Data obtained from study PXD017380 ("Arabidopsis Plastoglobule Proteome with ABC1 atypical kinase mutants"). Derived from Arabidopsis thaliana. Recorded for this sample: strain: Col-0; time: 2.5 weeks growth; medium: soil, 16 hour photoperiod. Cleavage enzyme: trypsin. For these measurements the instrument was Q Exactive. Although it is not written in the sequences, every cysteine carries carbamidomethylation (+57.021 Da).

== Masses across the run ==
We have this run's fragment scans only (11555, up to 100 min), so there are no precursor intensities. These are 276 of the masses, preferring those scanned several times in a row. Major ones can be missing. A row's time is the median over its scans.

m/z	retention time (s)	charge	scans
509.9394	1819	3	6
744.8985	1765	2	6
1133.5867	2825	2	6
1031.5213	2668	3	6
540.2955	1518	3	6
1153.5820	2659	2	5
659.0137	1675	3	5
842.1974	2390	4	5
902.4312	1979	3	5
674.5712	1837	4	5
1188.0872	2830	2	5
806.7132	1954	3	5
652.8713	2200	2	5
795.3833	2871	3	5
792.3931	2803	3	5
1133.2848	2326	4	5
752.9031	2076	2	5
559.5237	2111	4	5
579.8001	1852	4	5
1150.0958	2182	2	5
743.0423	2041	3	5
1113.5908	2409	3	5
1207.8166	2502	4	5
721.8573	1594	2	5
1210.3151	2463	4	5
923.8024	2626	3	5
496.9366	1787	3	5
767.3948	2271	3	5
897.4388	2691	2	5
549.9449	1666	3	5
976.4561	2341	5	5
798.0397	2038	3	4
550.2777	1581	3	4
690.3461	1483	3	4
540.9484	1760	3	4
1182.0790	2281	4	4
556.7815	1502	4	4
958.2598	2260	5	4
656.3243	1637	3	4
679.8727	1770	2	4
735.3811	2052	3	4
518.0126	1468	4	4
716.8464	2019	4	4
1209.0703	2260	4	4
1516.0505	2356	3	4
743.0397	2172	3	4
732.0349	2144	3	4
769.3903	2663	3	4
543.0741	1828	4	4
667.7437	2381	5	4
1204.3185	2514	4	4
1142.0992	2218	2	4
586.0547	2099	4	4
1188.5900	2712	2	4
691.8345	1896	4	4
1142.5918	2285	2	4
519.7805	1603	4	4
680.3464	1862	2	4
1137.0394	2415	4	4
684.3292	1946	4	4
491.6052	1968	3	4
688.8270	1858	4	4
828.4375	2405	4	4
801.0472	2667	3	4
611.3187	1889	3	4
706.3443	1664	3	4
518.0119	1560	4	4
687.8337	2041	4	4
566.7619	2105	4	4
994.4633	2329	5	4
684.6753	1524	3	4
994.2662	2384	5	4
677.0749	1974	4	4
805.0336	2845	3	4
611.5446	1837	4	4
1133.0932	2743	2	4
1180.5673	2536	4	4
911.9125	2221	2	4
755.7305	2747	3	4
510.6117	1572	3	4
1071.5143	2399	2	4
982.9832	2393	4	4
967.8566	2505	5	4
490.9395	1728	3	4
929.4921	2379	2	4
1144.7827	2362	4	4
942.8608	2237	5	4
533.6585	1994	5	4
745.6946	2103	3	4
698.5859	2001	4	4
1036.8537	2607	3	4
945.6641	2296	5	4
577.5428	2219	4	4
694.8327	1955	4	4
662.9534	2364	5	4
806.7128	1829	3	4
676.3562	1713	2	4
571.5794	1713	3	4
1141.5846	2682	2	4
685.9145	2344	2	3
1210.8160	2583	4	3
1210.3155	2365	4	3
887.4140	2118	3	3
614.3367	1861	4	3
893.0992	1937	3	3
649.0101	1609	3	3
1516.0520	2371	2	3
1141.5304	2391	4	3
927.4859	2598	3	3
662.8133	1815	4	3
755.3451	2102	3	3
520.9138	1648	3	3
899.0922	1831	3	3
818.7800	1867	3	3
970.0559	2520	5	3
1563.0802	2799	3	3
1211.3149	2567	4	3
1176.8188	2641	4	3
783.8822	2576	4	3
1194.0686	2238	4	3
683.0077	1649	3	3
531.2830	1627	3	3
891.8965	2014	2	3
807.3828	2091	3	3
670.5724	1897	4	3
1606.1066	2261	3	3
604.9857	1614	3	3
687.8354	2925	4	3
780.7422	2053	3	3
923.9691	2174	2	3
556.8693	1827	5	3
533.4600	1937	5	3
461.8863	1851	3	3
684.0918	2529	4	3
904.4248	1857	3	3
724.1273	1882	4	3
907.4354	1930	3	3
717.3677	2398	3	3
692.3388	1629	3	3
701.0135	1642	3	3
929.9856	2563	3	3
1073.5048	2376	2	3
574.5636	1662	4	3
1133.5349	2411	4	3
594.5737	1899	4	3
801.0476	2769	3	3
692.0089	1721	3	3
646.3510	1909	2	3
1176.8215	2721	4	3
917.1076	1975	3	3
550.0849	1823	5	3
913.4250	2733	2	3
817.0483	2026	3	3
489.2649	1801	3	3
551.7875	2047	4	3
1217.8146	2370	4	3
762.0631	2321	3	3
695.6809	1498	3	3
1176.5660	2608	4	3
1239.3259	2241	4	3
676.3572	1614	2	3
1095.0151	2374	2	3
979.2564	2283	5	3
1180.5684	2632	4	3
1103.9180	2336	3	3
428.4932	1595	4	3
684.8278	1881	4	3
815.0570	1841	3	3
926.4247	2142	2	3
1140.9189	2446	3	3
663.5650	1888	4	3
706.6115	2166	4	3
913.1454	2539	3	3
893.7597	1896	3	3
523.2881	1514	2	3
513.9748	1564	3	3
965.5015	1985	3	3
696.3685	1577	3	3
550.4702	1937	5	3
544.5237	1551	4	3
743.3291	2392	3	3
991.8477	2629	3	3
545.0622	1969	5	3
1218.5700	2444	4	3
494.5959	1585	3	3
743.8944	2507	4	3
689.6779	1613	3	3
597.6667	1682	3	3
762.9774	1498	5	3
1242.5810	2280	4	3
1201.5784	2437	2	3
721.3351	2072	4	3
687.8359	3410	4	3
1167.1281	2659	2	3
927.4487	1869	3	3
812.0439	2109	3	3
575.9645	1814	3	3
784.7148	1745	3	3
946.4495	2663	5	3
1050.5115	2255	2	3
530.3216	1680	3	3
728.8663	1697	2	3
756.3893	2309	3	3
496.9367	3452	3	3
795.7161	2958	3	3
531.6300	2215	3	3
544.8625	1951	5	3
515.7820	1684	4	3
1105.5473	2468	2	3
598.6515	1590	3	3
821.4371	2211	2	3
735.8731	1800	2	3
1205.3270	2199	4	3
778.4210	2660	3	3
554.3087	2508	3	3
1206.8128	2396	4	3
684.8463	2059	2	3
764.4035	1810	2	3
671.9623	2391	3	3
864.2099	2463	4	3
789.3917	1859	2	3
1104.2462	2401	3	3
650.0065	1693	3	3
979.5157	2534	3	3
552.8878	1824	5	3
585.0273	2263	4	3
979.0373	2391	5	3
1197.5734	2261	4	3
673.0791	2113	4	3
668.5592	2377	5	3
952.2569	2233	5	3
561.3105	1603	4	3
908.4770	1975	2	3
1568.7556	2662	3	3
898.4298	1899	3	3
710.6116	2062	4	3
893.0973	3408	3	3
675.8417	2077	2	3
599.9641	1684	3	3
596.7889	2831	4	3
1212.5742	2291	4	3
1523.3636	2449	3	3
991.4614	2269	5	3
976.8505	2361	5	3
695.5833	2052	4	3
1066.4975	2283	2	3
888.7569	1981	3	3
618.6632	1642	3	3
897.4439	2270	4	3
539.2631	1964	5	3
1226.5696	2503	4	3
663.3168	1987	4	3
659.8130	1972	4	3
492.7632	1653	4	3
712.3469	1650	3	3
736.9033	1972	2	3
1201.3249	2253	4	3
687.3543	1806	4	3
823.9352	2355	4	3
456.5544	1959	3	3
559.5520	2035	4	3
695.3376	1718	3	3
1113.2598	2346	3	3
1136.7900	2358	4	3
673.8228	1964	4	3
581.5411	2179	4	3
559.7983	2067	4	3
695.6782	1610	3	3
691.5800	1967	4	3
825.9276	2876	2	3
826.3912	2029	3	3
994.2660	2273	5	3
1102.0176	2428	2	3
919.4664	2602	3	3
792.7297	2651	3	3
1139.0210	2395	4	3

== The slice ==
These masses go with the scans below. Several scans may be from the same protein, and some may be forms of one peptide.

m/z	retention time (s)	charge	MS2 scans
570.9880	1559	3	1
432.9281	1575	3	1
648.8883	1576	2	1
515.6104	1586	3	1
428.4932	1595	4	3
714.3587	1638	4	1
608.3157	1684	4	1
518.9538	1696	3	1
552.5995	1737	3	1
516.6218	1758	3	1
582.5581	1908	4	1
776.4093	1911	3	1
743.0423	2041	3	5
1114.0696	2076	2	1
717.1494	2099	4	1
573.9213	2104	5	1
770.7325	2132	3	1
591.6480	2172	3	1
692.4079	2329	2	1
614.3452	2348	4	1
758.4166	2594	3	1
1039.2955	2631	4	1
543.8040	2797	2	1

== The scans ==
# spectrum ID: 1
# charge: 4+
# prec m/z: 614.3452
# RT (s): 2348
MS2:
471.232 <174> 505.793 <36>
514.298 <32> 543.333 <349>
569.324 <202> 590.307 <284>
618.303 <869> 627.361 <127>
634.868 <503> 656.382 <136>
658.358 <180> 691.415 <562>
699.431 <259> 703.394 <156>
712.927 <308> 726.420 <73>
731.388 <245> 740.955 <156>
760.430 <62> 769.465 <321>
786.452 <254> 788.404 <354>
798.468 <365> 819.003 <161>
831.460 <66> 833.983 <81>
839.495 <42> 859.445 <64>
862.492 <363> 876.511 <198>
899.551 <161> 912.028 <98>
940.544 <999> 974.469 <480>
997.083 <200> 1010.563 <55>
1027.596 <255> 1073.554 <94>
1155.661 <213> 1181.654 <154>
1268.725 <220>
Putative IDs:
  RAEGGFLGADVILQQLKDGPTIR - 99%
Source protein: Aminomethyltransferase, mitochondrial (GDCST, O65396)
Annotation:
471.23,b5
505.79,y9-NH3++
514.30,y9++
543.33,y5
569.32,y10-H2O++
590.31,a6
618.30,b6
634.87,y11++
658.36,y6
691.42,y12++
703.39,a7
731.39,b7
740.96,y13++
786.45,y7
788.40,b8
798.47,y14++
833.98,y15++
859.45,b9
862.49,y16++
899.55,y8
974.47,b10
1010.56,y9-NH3
1027.60,y9
1073.55,b11
1155.66,y10
1268.73,y11

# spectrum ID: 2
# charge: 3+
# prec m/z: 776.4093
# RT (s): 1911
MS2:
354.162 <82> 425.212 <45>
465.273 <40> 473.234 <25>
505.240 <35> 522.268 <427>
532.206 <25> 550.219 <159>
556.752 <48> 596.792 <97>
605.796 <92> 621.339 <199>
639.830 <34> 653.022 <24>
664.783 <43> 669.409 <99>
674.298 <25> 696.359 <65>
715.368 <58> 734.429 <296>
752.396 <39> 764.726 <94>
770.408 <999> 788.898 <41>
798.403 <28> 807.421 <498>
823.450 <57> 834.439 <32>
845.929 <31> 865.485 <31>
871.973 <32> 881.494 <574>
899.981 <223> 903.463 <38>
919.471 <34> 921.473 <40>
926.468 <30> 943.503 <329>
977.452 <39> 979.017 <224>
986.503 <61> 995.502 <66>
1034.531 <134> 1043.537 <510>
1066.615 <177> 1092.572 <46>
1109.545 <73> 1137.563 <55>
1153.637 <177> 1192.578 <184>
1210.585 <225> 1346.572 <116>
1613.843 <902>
Putative IDs:
  QLEASGKPESFSGKFLVPSYR - 99%
Source protein: Oxygen-evolving enhancer protein 1-2, chloroplastic (PSBO2, Q9S841)
Annotation:
354.16,b3-NH3
425.21,y3
505.24,y4-NH3
522.27,y4
621.34,y5
696.36,b7-H2O
734.43,y6
770.41,p-H2O+++
788.90,b15-NH3++
798.40,y14-H2O++
807.42,y14++
881.49,y7
899.98,y16++
903.46,b17++
943.50,y17++
979.02,y18++
986.50,b19-H2O++
995.50,b19++
1034.53,y19-H2O++
1043.54,y19++
1066.62,y9
1153.64,y10
1613.84,y14

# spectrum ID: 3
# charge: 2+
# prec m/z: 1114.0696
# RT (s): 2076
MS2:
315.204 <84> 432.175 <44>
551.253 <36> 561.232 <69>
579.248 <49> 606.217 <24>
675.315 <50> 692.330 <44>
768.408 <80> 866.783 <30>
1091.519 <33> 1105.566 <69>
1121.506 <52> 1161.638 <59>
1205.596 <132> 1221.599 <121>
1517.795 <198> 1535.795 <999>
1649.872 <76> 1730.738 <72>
Putative IDs:
  (ac)-MSKTTTHQKHISINSETNK - 60%
  anything else - 40%
Source protein: Bifunctional inhibitor/lipid-transfer protein/seed storage 2S albumin superfamily protein (TED4, A0A1I9LP30), if the peptide is right
Annotation:
432.18,int NSET
692.33,b6
768.41,b13++
1105.57,p-NH3++
1205.60,b10-NH3
1517.80,b13-H2O
1535.80,b13
1649.87,b14

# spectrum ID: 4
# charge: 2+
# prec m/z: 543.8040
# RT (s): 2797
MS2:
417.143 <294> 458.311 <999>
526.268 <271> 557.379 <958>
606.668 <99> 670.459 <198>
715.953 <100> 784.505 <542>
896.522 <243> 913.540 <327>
Putative IDs:
  (ac)-MENLVGLLR - 99%
Source protein: Protein C2-DOMAIN ABA-RELATED 1 (CAR1, Q9FHP6) (or a close relative)
Annotation:
417.14,b3
458.31,y4
557.38,y5
670.46,y6
784.51,y7
896.52,y8-NH3
913.54,y8

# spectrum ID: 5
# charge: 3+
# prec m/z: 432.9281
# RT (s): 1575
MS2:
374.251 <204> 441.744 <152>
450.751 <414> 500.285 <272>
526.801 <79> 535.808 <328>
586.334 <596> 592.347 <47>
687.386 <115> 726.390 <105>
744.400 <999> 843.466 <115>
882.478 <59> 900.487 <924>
Putative IDs:
  LIAVGVGTPDKAR - 99%
Source protein: Thioredoxin superfamily protein (At5g65840, Q8L5Y8)
Annotation:
374.25,y3
441.74,y9-H2O++
450.75,y9++
500.29,y10++
526.80,y11-H2O++
535.81,y11++
586.33,y5
592.35,y12++
687.39,y6
726.39,y7-H2O
744.40,y7
843.47,y8
882.48,y9-H2O
900.49,y9

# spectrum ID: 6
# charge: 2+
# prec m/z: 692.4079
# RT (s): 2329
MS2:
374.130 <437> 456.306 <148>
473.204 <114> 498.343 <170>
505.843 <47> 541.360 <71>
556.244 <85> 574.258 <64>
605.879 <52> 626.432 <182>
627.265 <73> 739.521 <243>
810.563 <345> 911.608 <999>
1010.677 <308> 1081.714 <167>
Putative IDs:
  (ac)-MEAVTAIKPLIR - 99%
Source protein: NADPH:quinone oxidoreductase (NQR, Q9LK88)
Annotation:
456.31,y8++
473.20,b4
498.34,y4
505.84,y9++
541.36,y10++
556.24,b5-H2O
574.26,b5
605.88,y11++
626.43,y5
739.52,y6
810.56,y7
911.61,y8
1010.68,y9
1081.71,y10

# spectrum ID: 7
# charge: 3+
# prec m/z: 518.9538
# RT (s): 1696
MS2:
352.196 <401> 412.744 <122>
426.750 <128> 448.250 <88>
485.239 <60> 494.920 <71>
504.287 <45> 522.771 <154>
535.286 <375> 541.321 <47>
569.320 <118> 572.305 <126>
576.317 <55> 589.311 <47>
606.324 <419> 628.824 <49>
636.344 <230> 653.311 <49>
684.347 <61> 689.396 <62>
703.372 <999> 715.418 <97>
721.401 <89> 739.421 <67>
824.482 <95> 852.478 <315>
Putative IDs:
  (ac)-AGIKVFGHPASTATR - 99%
Source protein: Glutathione S-transferase F6 (GSTF6, P42760) (or a close relative)
Annotation:
352.20,y7++
426.75,b8++
448.25,y4
522.77,y10++
535.29,y5
572.31,y11++
606.32,y6
636.34,y12++
703.37,y7
715.42,b7
721.40,y14++
824.48,a8
852.48,b8

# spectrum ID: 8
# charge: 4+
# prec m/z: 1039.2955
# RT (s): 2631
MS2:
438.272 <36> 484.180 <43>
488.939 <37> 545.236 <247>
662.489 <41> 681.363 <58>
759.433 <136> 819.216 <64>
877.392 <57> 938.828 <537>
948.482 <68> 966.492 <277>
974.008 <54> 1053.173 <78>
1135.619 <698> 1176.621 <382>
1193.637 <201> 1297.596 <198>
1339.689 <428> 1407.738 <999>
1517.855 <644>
Putative IDs:
  IGGGPLGEGLDPLYPGGAFDPLNLAEDPEAFSELKVKELK isolated at M+1 - 60%
  anything else - 40%
Source protein: Chlorophyll a-b binding protein 2.4, chloroplastic (LHCB2.4, Q9XF87) (or a close relative), if the peptide is right
Annotation:
438.27,int PLNL
545.24,int PGGAFD
681.36,b8
759.43,y13++
938.83,y26+++
948.48,b11-H2O
966.49,b11
1135.62,y20++
1176.62,b13
1339.69,b14
1407.74,y26++
1517.86,y13

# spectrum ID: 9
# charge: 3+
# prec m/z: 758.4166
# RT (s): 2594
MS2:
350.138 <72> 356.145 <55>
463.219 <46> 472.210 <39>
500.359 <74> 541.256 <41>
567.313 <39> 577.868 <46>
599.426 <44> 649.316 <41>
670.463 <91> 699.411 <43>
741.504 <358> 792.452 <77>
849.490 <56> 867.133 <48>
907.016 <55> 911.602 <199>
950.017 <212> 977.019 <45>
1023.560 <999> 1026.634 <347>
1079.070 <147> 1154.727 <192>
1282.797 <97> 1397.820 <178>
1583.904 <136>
Putative IDs:
  VQFSDLWDQKDGIAAVVLLR - 99%
Source protein: Thioredoxin superfamily protein (At5g65840, Q8L5Y8)
Annotation:
350.14,int FSD
463.22,int FSDL
500.36,y4
577.87,y11++
599.43,y5
670.46,y6
699.41,y13++
741.50,y7
792.45,y14++
911.60,y9
950.02,y17++
1023.56,y18++
1026.63,y10
1079.07,y19-NH3++
1154.73,y11
1282.80,y12
1397.82,y13
1583.90,y14

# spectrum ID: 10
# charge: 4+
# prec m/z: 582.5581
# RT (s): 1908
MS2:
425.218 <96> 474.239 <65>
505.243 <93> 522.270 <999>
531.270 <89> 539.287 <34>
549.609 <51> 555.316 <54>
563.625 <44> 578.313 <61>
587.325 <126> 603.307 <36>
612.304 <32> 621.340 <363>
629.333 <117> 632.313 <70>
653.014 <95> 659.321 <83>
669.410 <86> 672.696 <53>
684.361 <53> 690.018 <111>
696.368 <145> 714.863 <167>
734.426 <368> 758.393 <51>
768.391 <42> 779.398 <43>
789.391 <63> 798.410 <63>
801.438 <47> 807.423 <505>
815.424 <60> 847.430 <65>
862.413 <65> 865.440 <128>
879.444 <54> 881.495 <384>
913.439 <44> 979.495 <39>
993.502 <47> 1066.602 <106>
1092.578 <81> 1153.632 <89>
Same neutral mass as scan 2, at another charge and at about the same time. The peaks in common include scan 2's y3, y4, y5, y6, y7, y9, y10 and y14++.
Putative IDs:
  QLEASGKPESFSGKFLVPSYR - 99%
Source protein: Oxygen-evolving enhancer protein 1-2, chloroplastic (PSBO2, Q9S841)
Annotation:
425.22,y3
505.24,y4-NH3
522.27,y4
578.31,p-NH3++++
621.34,y5
629.33,y17+++
653.01,y18+++
696.37,b7-H2O
714.86,b14-H2O++
734.43,y6
798.41,y14-H2O++
807.42,y14++
881.50,y7
1066.60,y9
1153.63,y10

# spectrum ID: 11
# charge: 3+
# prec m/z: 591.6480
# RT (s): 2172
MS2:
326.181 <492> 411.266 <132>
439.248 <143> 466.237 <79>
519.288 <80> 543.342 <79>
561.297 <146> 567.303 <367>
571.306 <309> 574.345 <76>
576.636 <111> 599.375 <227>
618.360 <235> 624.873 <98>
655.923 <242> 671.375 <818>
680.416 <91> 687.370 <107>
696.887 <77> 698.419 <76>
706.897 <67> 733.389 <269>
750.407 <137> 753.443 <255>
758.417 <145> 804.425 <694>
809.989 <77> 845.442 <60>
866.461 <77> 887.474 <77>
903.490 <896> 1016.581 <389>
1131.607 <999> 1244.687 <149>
Putative IDs:
  SWSAPIDIVADVKSER - 99%
Source protein: Uncharacterized protein At1g32220, chloroplastic (At1g32220, Q9FVR6)
Annotation:
519.29,y4
618.36,y5
671.38,y12++
706.90,y13++
733.39,y6
750.41,y14++
804.43,y7
903.49,y8
1016.58,y9
1131.61,y10
1244.69,y11

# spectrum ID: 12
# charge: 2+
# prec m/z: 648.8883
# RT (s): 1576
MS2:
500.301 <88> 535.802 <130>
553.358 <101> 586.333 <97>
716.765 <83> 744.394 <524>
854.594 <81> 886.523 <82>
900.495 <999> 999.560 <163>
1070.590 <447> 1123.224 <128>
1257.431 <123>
Same neutral mass as scan 5, at another charge and at about the same time. The peaks in common include scan 5's y5, y7, y9 and y11++.
Putative IDs:
  LIAVGVGTPDKAR - 90%
Source protein: Thioredoxin superfamily protein (At5g65840, Q8L5Y8)
Annotation:
535.80,y11++
586.33,y5
744.39,y7
900.50,y9
999.56,y10
1070.59,y11

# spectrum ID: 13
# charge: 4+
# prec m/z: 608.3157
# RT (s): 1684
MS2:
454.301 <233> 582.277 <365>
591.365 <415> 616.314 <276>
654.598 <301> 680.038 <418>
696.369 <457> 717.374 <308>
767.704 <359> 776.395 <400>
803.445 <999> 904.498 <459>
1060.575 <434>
Putative IDs:
  YETPAHTDIDKVGVTPDHPLPK - 60%
  anything else - 40%
Source protein: Carboxyl-terminal-processing peptidase 2, chloroplastic (CTPA2, O23614), if the peptide is right
Annotation:
454.30,y4
591.37,y5
803.45,y7
904.50,y8
1060.58,y10

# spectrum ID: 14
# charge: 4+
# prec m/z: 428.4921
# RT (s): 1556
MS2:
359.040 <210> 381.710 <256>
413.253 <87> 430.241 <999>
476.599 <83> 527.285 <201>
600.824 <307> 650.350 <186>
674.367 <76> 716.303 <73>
Against scan 7, the neutral mass is about 156.10 Da heavier. Moved by the same mass, divided by the ion's charge: that scan's y7++ to 430.24 (y8++ here), y10++ to 600.82 (y11++ here), y11++ to 650.35 (y12++ here).
Putative IDs:
  (ac)-AGIKVFGHPASTATRR - 90%
Source protein: Glutathione S-transferase F6 (GSTF6, P42760) (or a close relative)
Annotation:
381.71,y7++
430.24,y8++
476.60,y13+++
527.29,y10++
600.82,y11++
650.35,y12++
674.37,y6-NH3

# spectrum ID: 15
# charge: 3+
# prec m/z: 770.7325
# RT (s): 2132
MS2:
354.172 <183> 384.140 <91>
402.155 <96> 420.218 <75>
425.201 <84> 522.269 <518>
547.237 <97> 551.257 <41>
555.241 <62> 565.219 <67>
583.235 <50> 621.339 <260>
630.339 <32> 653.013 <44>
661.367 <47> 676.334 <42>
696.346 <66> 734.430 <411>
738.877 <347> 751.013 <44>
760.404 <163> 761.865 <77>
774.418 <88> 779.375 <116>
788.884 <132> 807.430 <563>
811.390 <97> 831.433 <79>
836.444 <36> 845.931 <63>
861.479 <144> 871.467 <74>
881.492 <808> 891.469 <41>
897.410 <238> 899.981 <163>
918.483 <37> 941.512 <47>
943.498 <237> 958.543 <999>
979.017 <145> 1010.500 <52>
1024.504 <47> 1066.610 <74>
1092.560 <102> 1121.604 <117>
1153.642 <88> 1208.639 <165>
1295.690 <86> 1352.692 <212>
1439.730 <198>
Against scan 10, the neutral mass is about 17.03 Da lighter. Recurring here: that scan's y4, y5, y6, y7, y9, y10, y14++ and y18+++.
Putative IDs:
  (pyro)-QLEASGKPESFSGKFLVPSYR - 99%
Source protein: Oxygen-evolving enhancer protein 1-2, chloroplastic (PSBO2, Q9S841)
Annotation:
354.17,b3
425.20,b4
522.27,y4
551.26,b6-H2O
621.34,y5
653.01,y18+++
734.43,y6
788.88,b15++
807.43,y14++
871.47,y15++
881.49,y7
891.47,y16-NH3++
899.98,y16++
943.50,b18++
979.02,y18++
1010.50,b10
1066.61,y9
1153.64,y10

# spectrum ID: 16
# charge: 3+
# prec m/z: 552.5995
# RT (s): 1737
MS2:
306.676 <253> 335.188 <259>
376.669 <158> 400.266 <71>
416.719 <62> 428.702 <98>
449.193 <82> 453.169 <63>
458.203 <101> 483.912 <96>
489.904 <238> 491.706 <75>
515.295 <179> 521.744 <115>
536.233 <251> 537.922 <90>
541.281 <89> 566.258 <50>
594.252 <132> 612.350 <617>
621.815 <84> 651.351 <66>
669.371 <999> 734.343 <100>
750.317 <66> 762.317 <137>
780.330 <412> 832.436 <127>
Putative IDs: no reliable match

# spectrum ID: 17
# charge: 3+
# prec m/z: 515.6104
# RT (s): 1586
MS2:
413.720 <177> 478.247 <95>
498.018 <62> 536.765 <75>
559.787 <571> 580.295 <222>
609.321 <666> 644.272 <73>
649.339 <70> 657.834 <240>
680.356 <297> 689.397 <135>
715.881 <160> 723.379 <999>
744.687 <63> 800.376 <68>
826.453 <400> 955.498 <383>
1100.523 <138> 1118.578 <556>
Putative IDs:
  VLDVYEHRLGESK - 99%
Source protein: Glutathione S-transferase F6 (GSTF6, P42760) (or a close relative)
Annotation:
478.25,y8++
559.79,y9++
609.32,y10++
657.83,y11-H2O++
689.40,y6
723.38,y12++
826.45,y7
955.50,y8
1118.58,y9

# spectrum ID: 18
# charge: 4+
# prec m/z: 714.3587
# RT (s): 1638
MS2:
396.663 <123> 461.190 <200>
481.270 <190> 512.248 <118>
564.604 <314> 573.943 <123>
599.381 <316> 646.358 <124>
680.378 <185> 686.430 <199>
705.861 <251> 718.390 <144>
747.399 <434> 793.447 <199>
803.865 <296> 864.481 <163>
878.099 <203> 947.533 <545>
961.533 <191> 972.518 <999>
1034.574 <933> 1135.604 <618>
Putative IDs:
  SHSEVHDESGNKIGEITSGGFSPNLKK - 90%
Source protein: Aminomethyltransferase, mitochondrial (GDCST, O65396)
Annotation:
396.66,b7++
461.19,b8++
573.94,b16+++
599.38,y5
680.38,y13-H2O++
686.43,y6
803.87,b15++
947.53,y9
1034.57,y10
1135.60,y11

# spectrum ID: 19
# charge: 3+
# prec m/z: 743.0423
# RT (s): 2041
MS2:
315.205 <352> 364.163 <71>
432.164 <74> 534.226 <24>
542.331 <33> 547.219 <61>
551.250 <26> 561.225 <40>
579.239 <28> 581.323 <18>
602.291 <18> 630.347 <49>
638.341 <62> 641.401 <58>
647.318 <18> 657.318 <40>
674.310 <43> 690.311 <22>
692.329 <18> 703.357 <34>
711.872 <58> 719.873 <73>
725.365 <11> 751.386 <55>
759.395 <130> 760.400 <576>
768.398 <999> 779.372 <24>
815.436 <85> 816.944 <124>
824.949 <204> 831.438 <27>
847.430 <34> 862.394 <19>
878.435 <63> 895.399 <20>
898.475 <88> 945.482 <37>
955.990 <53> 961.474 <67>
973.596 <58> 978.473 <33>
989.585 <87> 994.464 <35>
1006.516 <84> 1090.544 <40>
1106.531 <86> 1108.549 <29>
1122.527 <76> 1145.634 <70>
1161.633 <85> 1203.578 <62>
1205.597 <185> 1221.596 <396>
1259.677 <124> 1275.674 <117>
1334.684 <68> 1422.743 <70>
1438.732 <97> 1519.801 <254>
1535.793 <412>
Putative IDs: no confident match

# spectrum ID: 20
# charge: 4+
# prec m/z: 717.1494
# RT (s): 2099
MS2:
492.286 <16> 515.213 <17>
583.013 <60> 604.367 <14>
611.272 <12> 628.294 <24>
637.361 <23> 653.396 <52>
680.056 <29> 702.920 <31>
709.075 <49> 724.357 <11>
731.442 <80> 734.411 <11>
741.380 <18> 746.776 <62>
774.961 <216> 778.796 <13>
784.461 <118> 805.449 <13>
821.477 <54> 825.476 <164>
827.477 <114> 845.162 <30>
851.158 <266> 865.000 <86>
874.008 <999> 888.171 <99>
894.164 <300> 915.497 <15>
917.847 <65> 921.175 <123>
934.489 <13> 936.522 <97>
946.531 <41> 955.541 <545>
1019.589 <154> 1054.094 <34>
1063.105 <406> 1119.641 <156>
Putative IDs:
  NAEAELLSKYPTSGVVLRPGFIYGKR - 99%
Source protein: Uncharacterized protein At1g32220, chloroplastic (At1g32220, Q9FVR6)
Annotation:
492.29,int LSKY
515.21,b5
583.01,y16+++
611.27,b6-NH3
628.29,b6
637.36,y17+++
653.40,y11++
680.06,y18+++
709.08,y19+++
724.36,b7-NH3
731.44,y13++
741.38,b7
746.78,y20+++
774.96,y14++
784.46,y21+++
825.48,y15++
827.48,y22+++
851.16,y23+++
865.00,y16-H2O++
874.01,y16++
894.16,y24+++
917.85,y25+++
946.53,y17-H2O++
955.54,y17++
1019.59,y18++
1054.09,y19-H2O++
1063.11,y19++
1119.64,y20++

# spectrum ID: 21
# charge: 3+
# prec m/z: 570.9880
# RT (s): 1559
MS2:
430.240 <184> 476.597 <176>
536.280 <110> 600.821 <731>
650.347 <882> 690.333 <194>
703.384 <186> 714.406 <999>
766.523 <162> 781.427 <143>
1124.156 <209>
Same neutral mass as scan 14, at another charge and at about the same time. The peaks in common include scan 14's y8++, y11++, y12++ and y13+++.
Putative IDs:
  (ac)-AGIKVFGHPASTATRR - 90%
Source protein: Glutathione S-transferase F6 (GSTF6, P42760) (or a close relative)
Annotation:
430.24,y8++
476.60,y13+++
600.82,y11++
650.35,y12++
714.41,y13++

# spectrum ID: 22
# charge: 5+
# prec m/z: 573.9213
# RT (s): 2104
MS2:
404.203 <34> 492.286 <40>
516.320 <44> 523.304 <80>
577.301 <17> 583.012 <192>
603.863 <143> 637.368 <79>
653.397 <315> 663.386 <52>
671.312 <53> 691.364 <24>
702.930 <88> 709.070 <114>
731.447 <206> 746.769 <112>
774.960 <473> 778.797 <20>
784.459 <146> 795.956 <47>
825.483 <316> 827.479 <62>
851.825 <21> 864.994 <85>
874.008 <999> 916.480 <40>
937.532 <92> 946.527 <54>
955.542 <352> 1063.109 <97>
Same neutral mass as scan 20, in a different charge state and at about the same time. Recurring here: scan 20's y16+++, y17++, y17+++, y19++, y19+++, y20+++, y21+++ and y22+++.
Putative IDs:
  NAEAELLSKYPTSGVVLRPGFIYGKR - 99%
Source protein: Uncharacterized protein At1g32220, chloroplastic (At1g32220, Q9FVR6)
Annotation:
492.29,int LSKY
523.30,y4
583.01,y16+++
603.86,y10++
637.37,y17+++
653.40,y11++
702.93,y12++
709.07,y19+++
731.45,y13++
746.77,y20+++
774.96,y14++
784.46,y21+++
825.48,y15++
827.48,y22+++
874.01,y16++
937.53,y8
946.53,y17-H2O++
955.54,y17++
1063.11,y19++

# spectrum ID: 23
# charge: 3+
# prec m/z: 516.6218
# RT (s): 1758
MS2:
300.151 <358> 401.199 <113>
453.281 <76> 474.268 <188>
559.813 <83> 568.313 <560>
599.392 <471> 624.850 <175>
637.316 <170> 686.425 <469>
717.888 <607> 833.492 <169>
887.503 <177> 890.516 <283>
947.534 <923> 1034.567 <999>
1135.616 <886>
Against scan 18, this peptide measures about 1306.56 Da lighter. The peaks in common include that scan's y5, y6, y9, y10 and y11.
Putative IDs:
  IGEITSGGFSPNLKK - 99%
Source protein: Aminomethyltransferase, mitochondrial (GDCST, O65396)
Annotation:
453.28,int PNLK
474.27,y9++
568.31,y11++
599.39,y5
624.85,y12++
686.43,y6
717.89,y14++
833.49,y7
890.52,y8
947.53,y9
1034.57,y10
1135.62,y11

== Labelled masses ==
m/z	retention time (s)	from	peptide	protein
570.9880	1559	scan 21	(ac)-AGIKVFGHPASTATRR	GSTF6 (or a close relative)
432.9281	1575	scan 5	LIAVGVGTPDKAR	Thioredoxin superfamily protein (Q8L5Y8)
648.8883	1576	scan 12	LIAVGVGTPDKAR	Thioredoxin superfamily protein (Q8L5Y8)
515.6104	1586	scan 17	VLDVYEHRLGESK	GSTF6 (or a close relative)
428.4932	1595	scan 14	(ac)-AGIKVFGHPASTATRR	GSTF6 (or a close relative)
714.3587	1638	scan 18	SHSEVHDESGNKIGEITSGGFSPNLKK	GDCST
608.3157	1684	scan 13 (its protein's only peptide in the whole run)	YETPAHTDIDKVGVTPDHPLPK (uncertain)	CTPA2, if the peptide is right (rests on one peptide)
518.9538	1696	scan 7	(ac)-AGIKVFGHPASTATR	GSTF6 (or a close relative)
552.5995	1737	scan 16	no label	-
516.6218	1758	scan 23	IGEITSGGFSPNLKK	GDCST
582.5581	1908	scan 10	QLEASGKPESFSGKFLVPSYR	PSBO2
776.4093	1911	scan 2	QLEASGKPESFSGKFLVPSYR	PSBO2
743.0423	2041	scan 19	no label	-
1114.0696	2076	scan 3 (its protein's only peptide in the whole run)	(ac)-MSKTTTHQKHISINSETNK (uncertain)	TED4, if the peptide is right (rests on one peptide)
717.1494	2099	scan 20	NAEAELLSKYPTSGVVLRPGFIYGKR	At1g32220
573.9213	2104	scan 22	NAEAELLSKYPTSGVVLRPGFIYGKR	At1g32220
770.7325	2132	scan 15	(pyro)-QLEASGKPESFSGKFLVPSYR	PSBO2
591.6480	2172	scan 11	SWSAPIDIVADVKSER	At1g32220
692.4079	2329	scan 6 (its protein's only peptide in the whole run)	(ac)-MEAVTAIKPLIR	NQR (rests on one peptide)
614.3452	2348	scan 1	RAEGGFLGADVILQQLKDGPTIR	GDCST
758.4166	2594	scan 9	VQFSDLWDQKDGIAAVVLLR	Thioredoxin superfamily protein (Q8L5Y8)
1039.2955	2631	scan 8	IGGGPLGEGLDPLYPGGAFDPLNLAEDPEAFSELKVKELK isolated at M+1 (uncertain)	LHCB2.4 (or a close relative), if the peptide is right
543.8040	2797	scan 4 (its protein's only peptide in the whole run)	(ac)-MENLVGLLR	CAR1 (or a close relative) (rests on one peptide)

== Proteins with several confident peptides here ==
- Scans 1, 18 and 23: 3 peptides of Aminomethyltransferase, mitochondrial (GDCST, O65396). These scans cover residues 302-324 and 337-363 of its 408 residues.
- Scans 5, 9 and 12: 2 peptides of Thioredoxin superfamily protein (At5g65840, Q8L5Y8). These scans cover residues 105-124 and 152-164 of its 275 residues.
- Scans 7, 14, 17 and 21: 3 peptides of Glutathione S-transferase F6 (GSTF6, P42760). These scans cover residues 2-17 and 143-155 of its 208 residues. Each could also come from a close relative.
- Scans 11, 20 and 22: 2 peptides of Uncharacterized protein At1g32220, chloroplastic (At1g32220, Q9FVR6). These scans cover residues 49-64 and 191-216 of its 296 residues.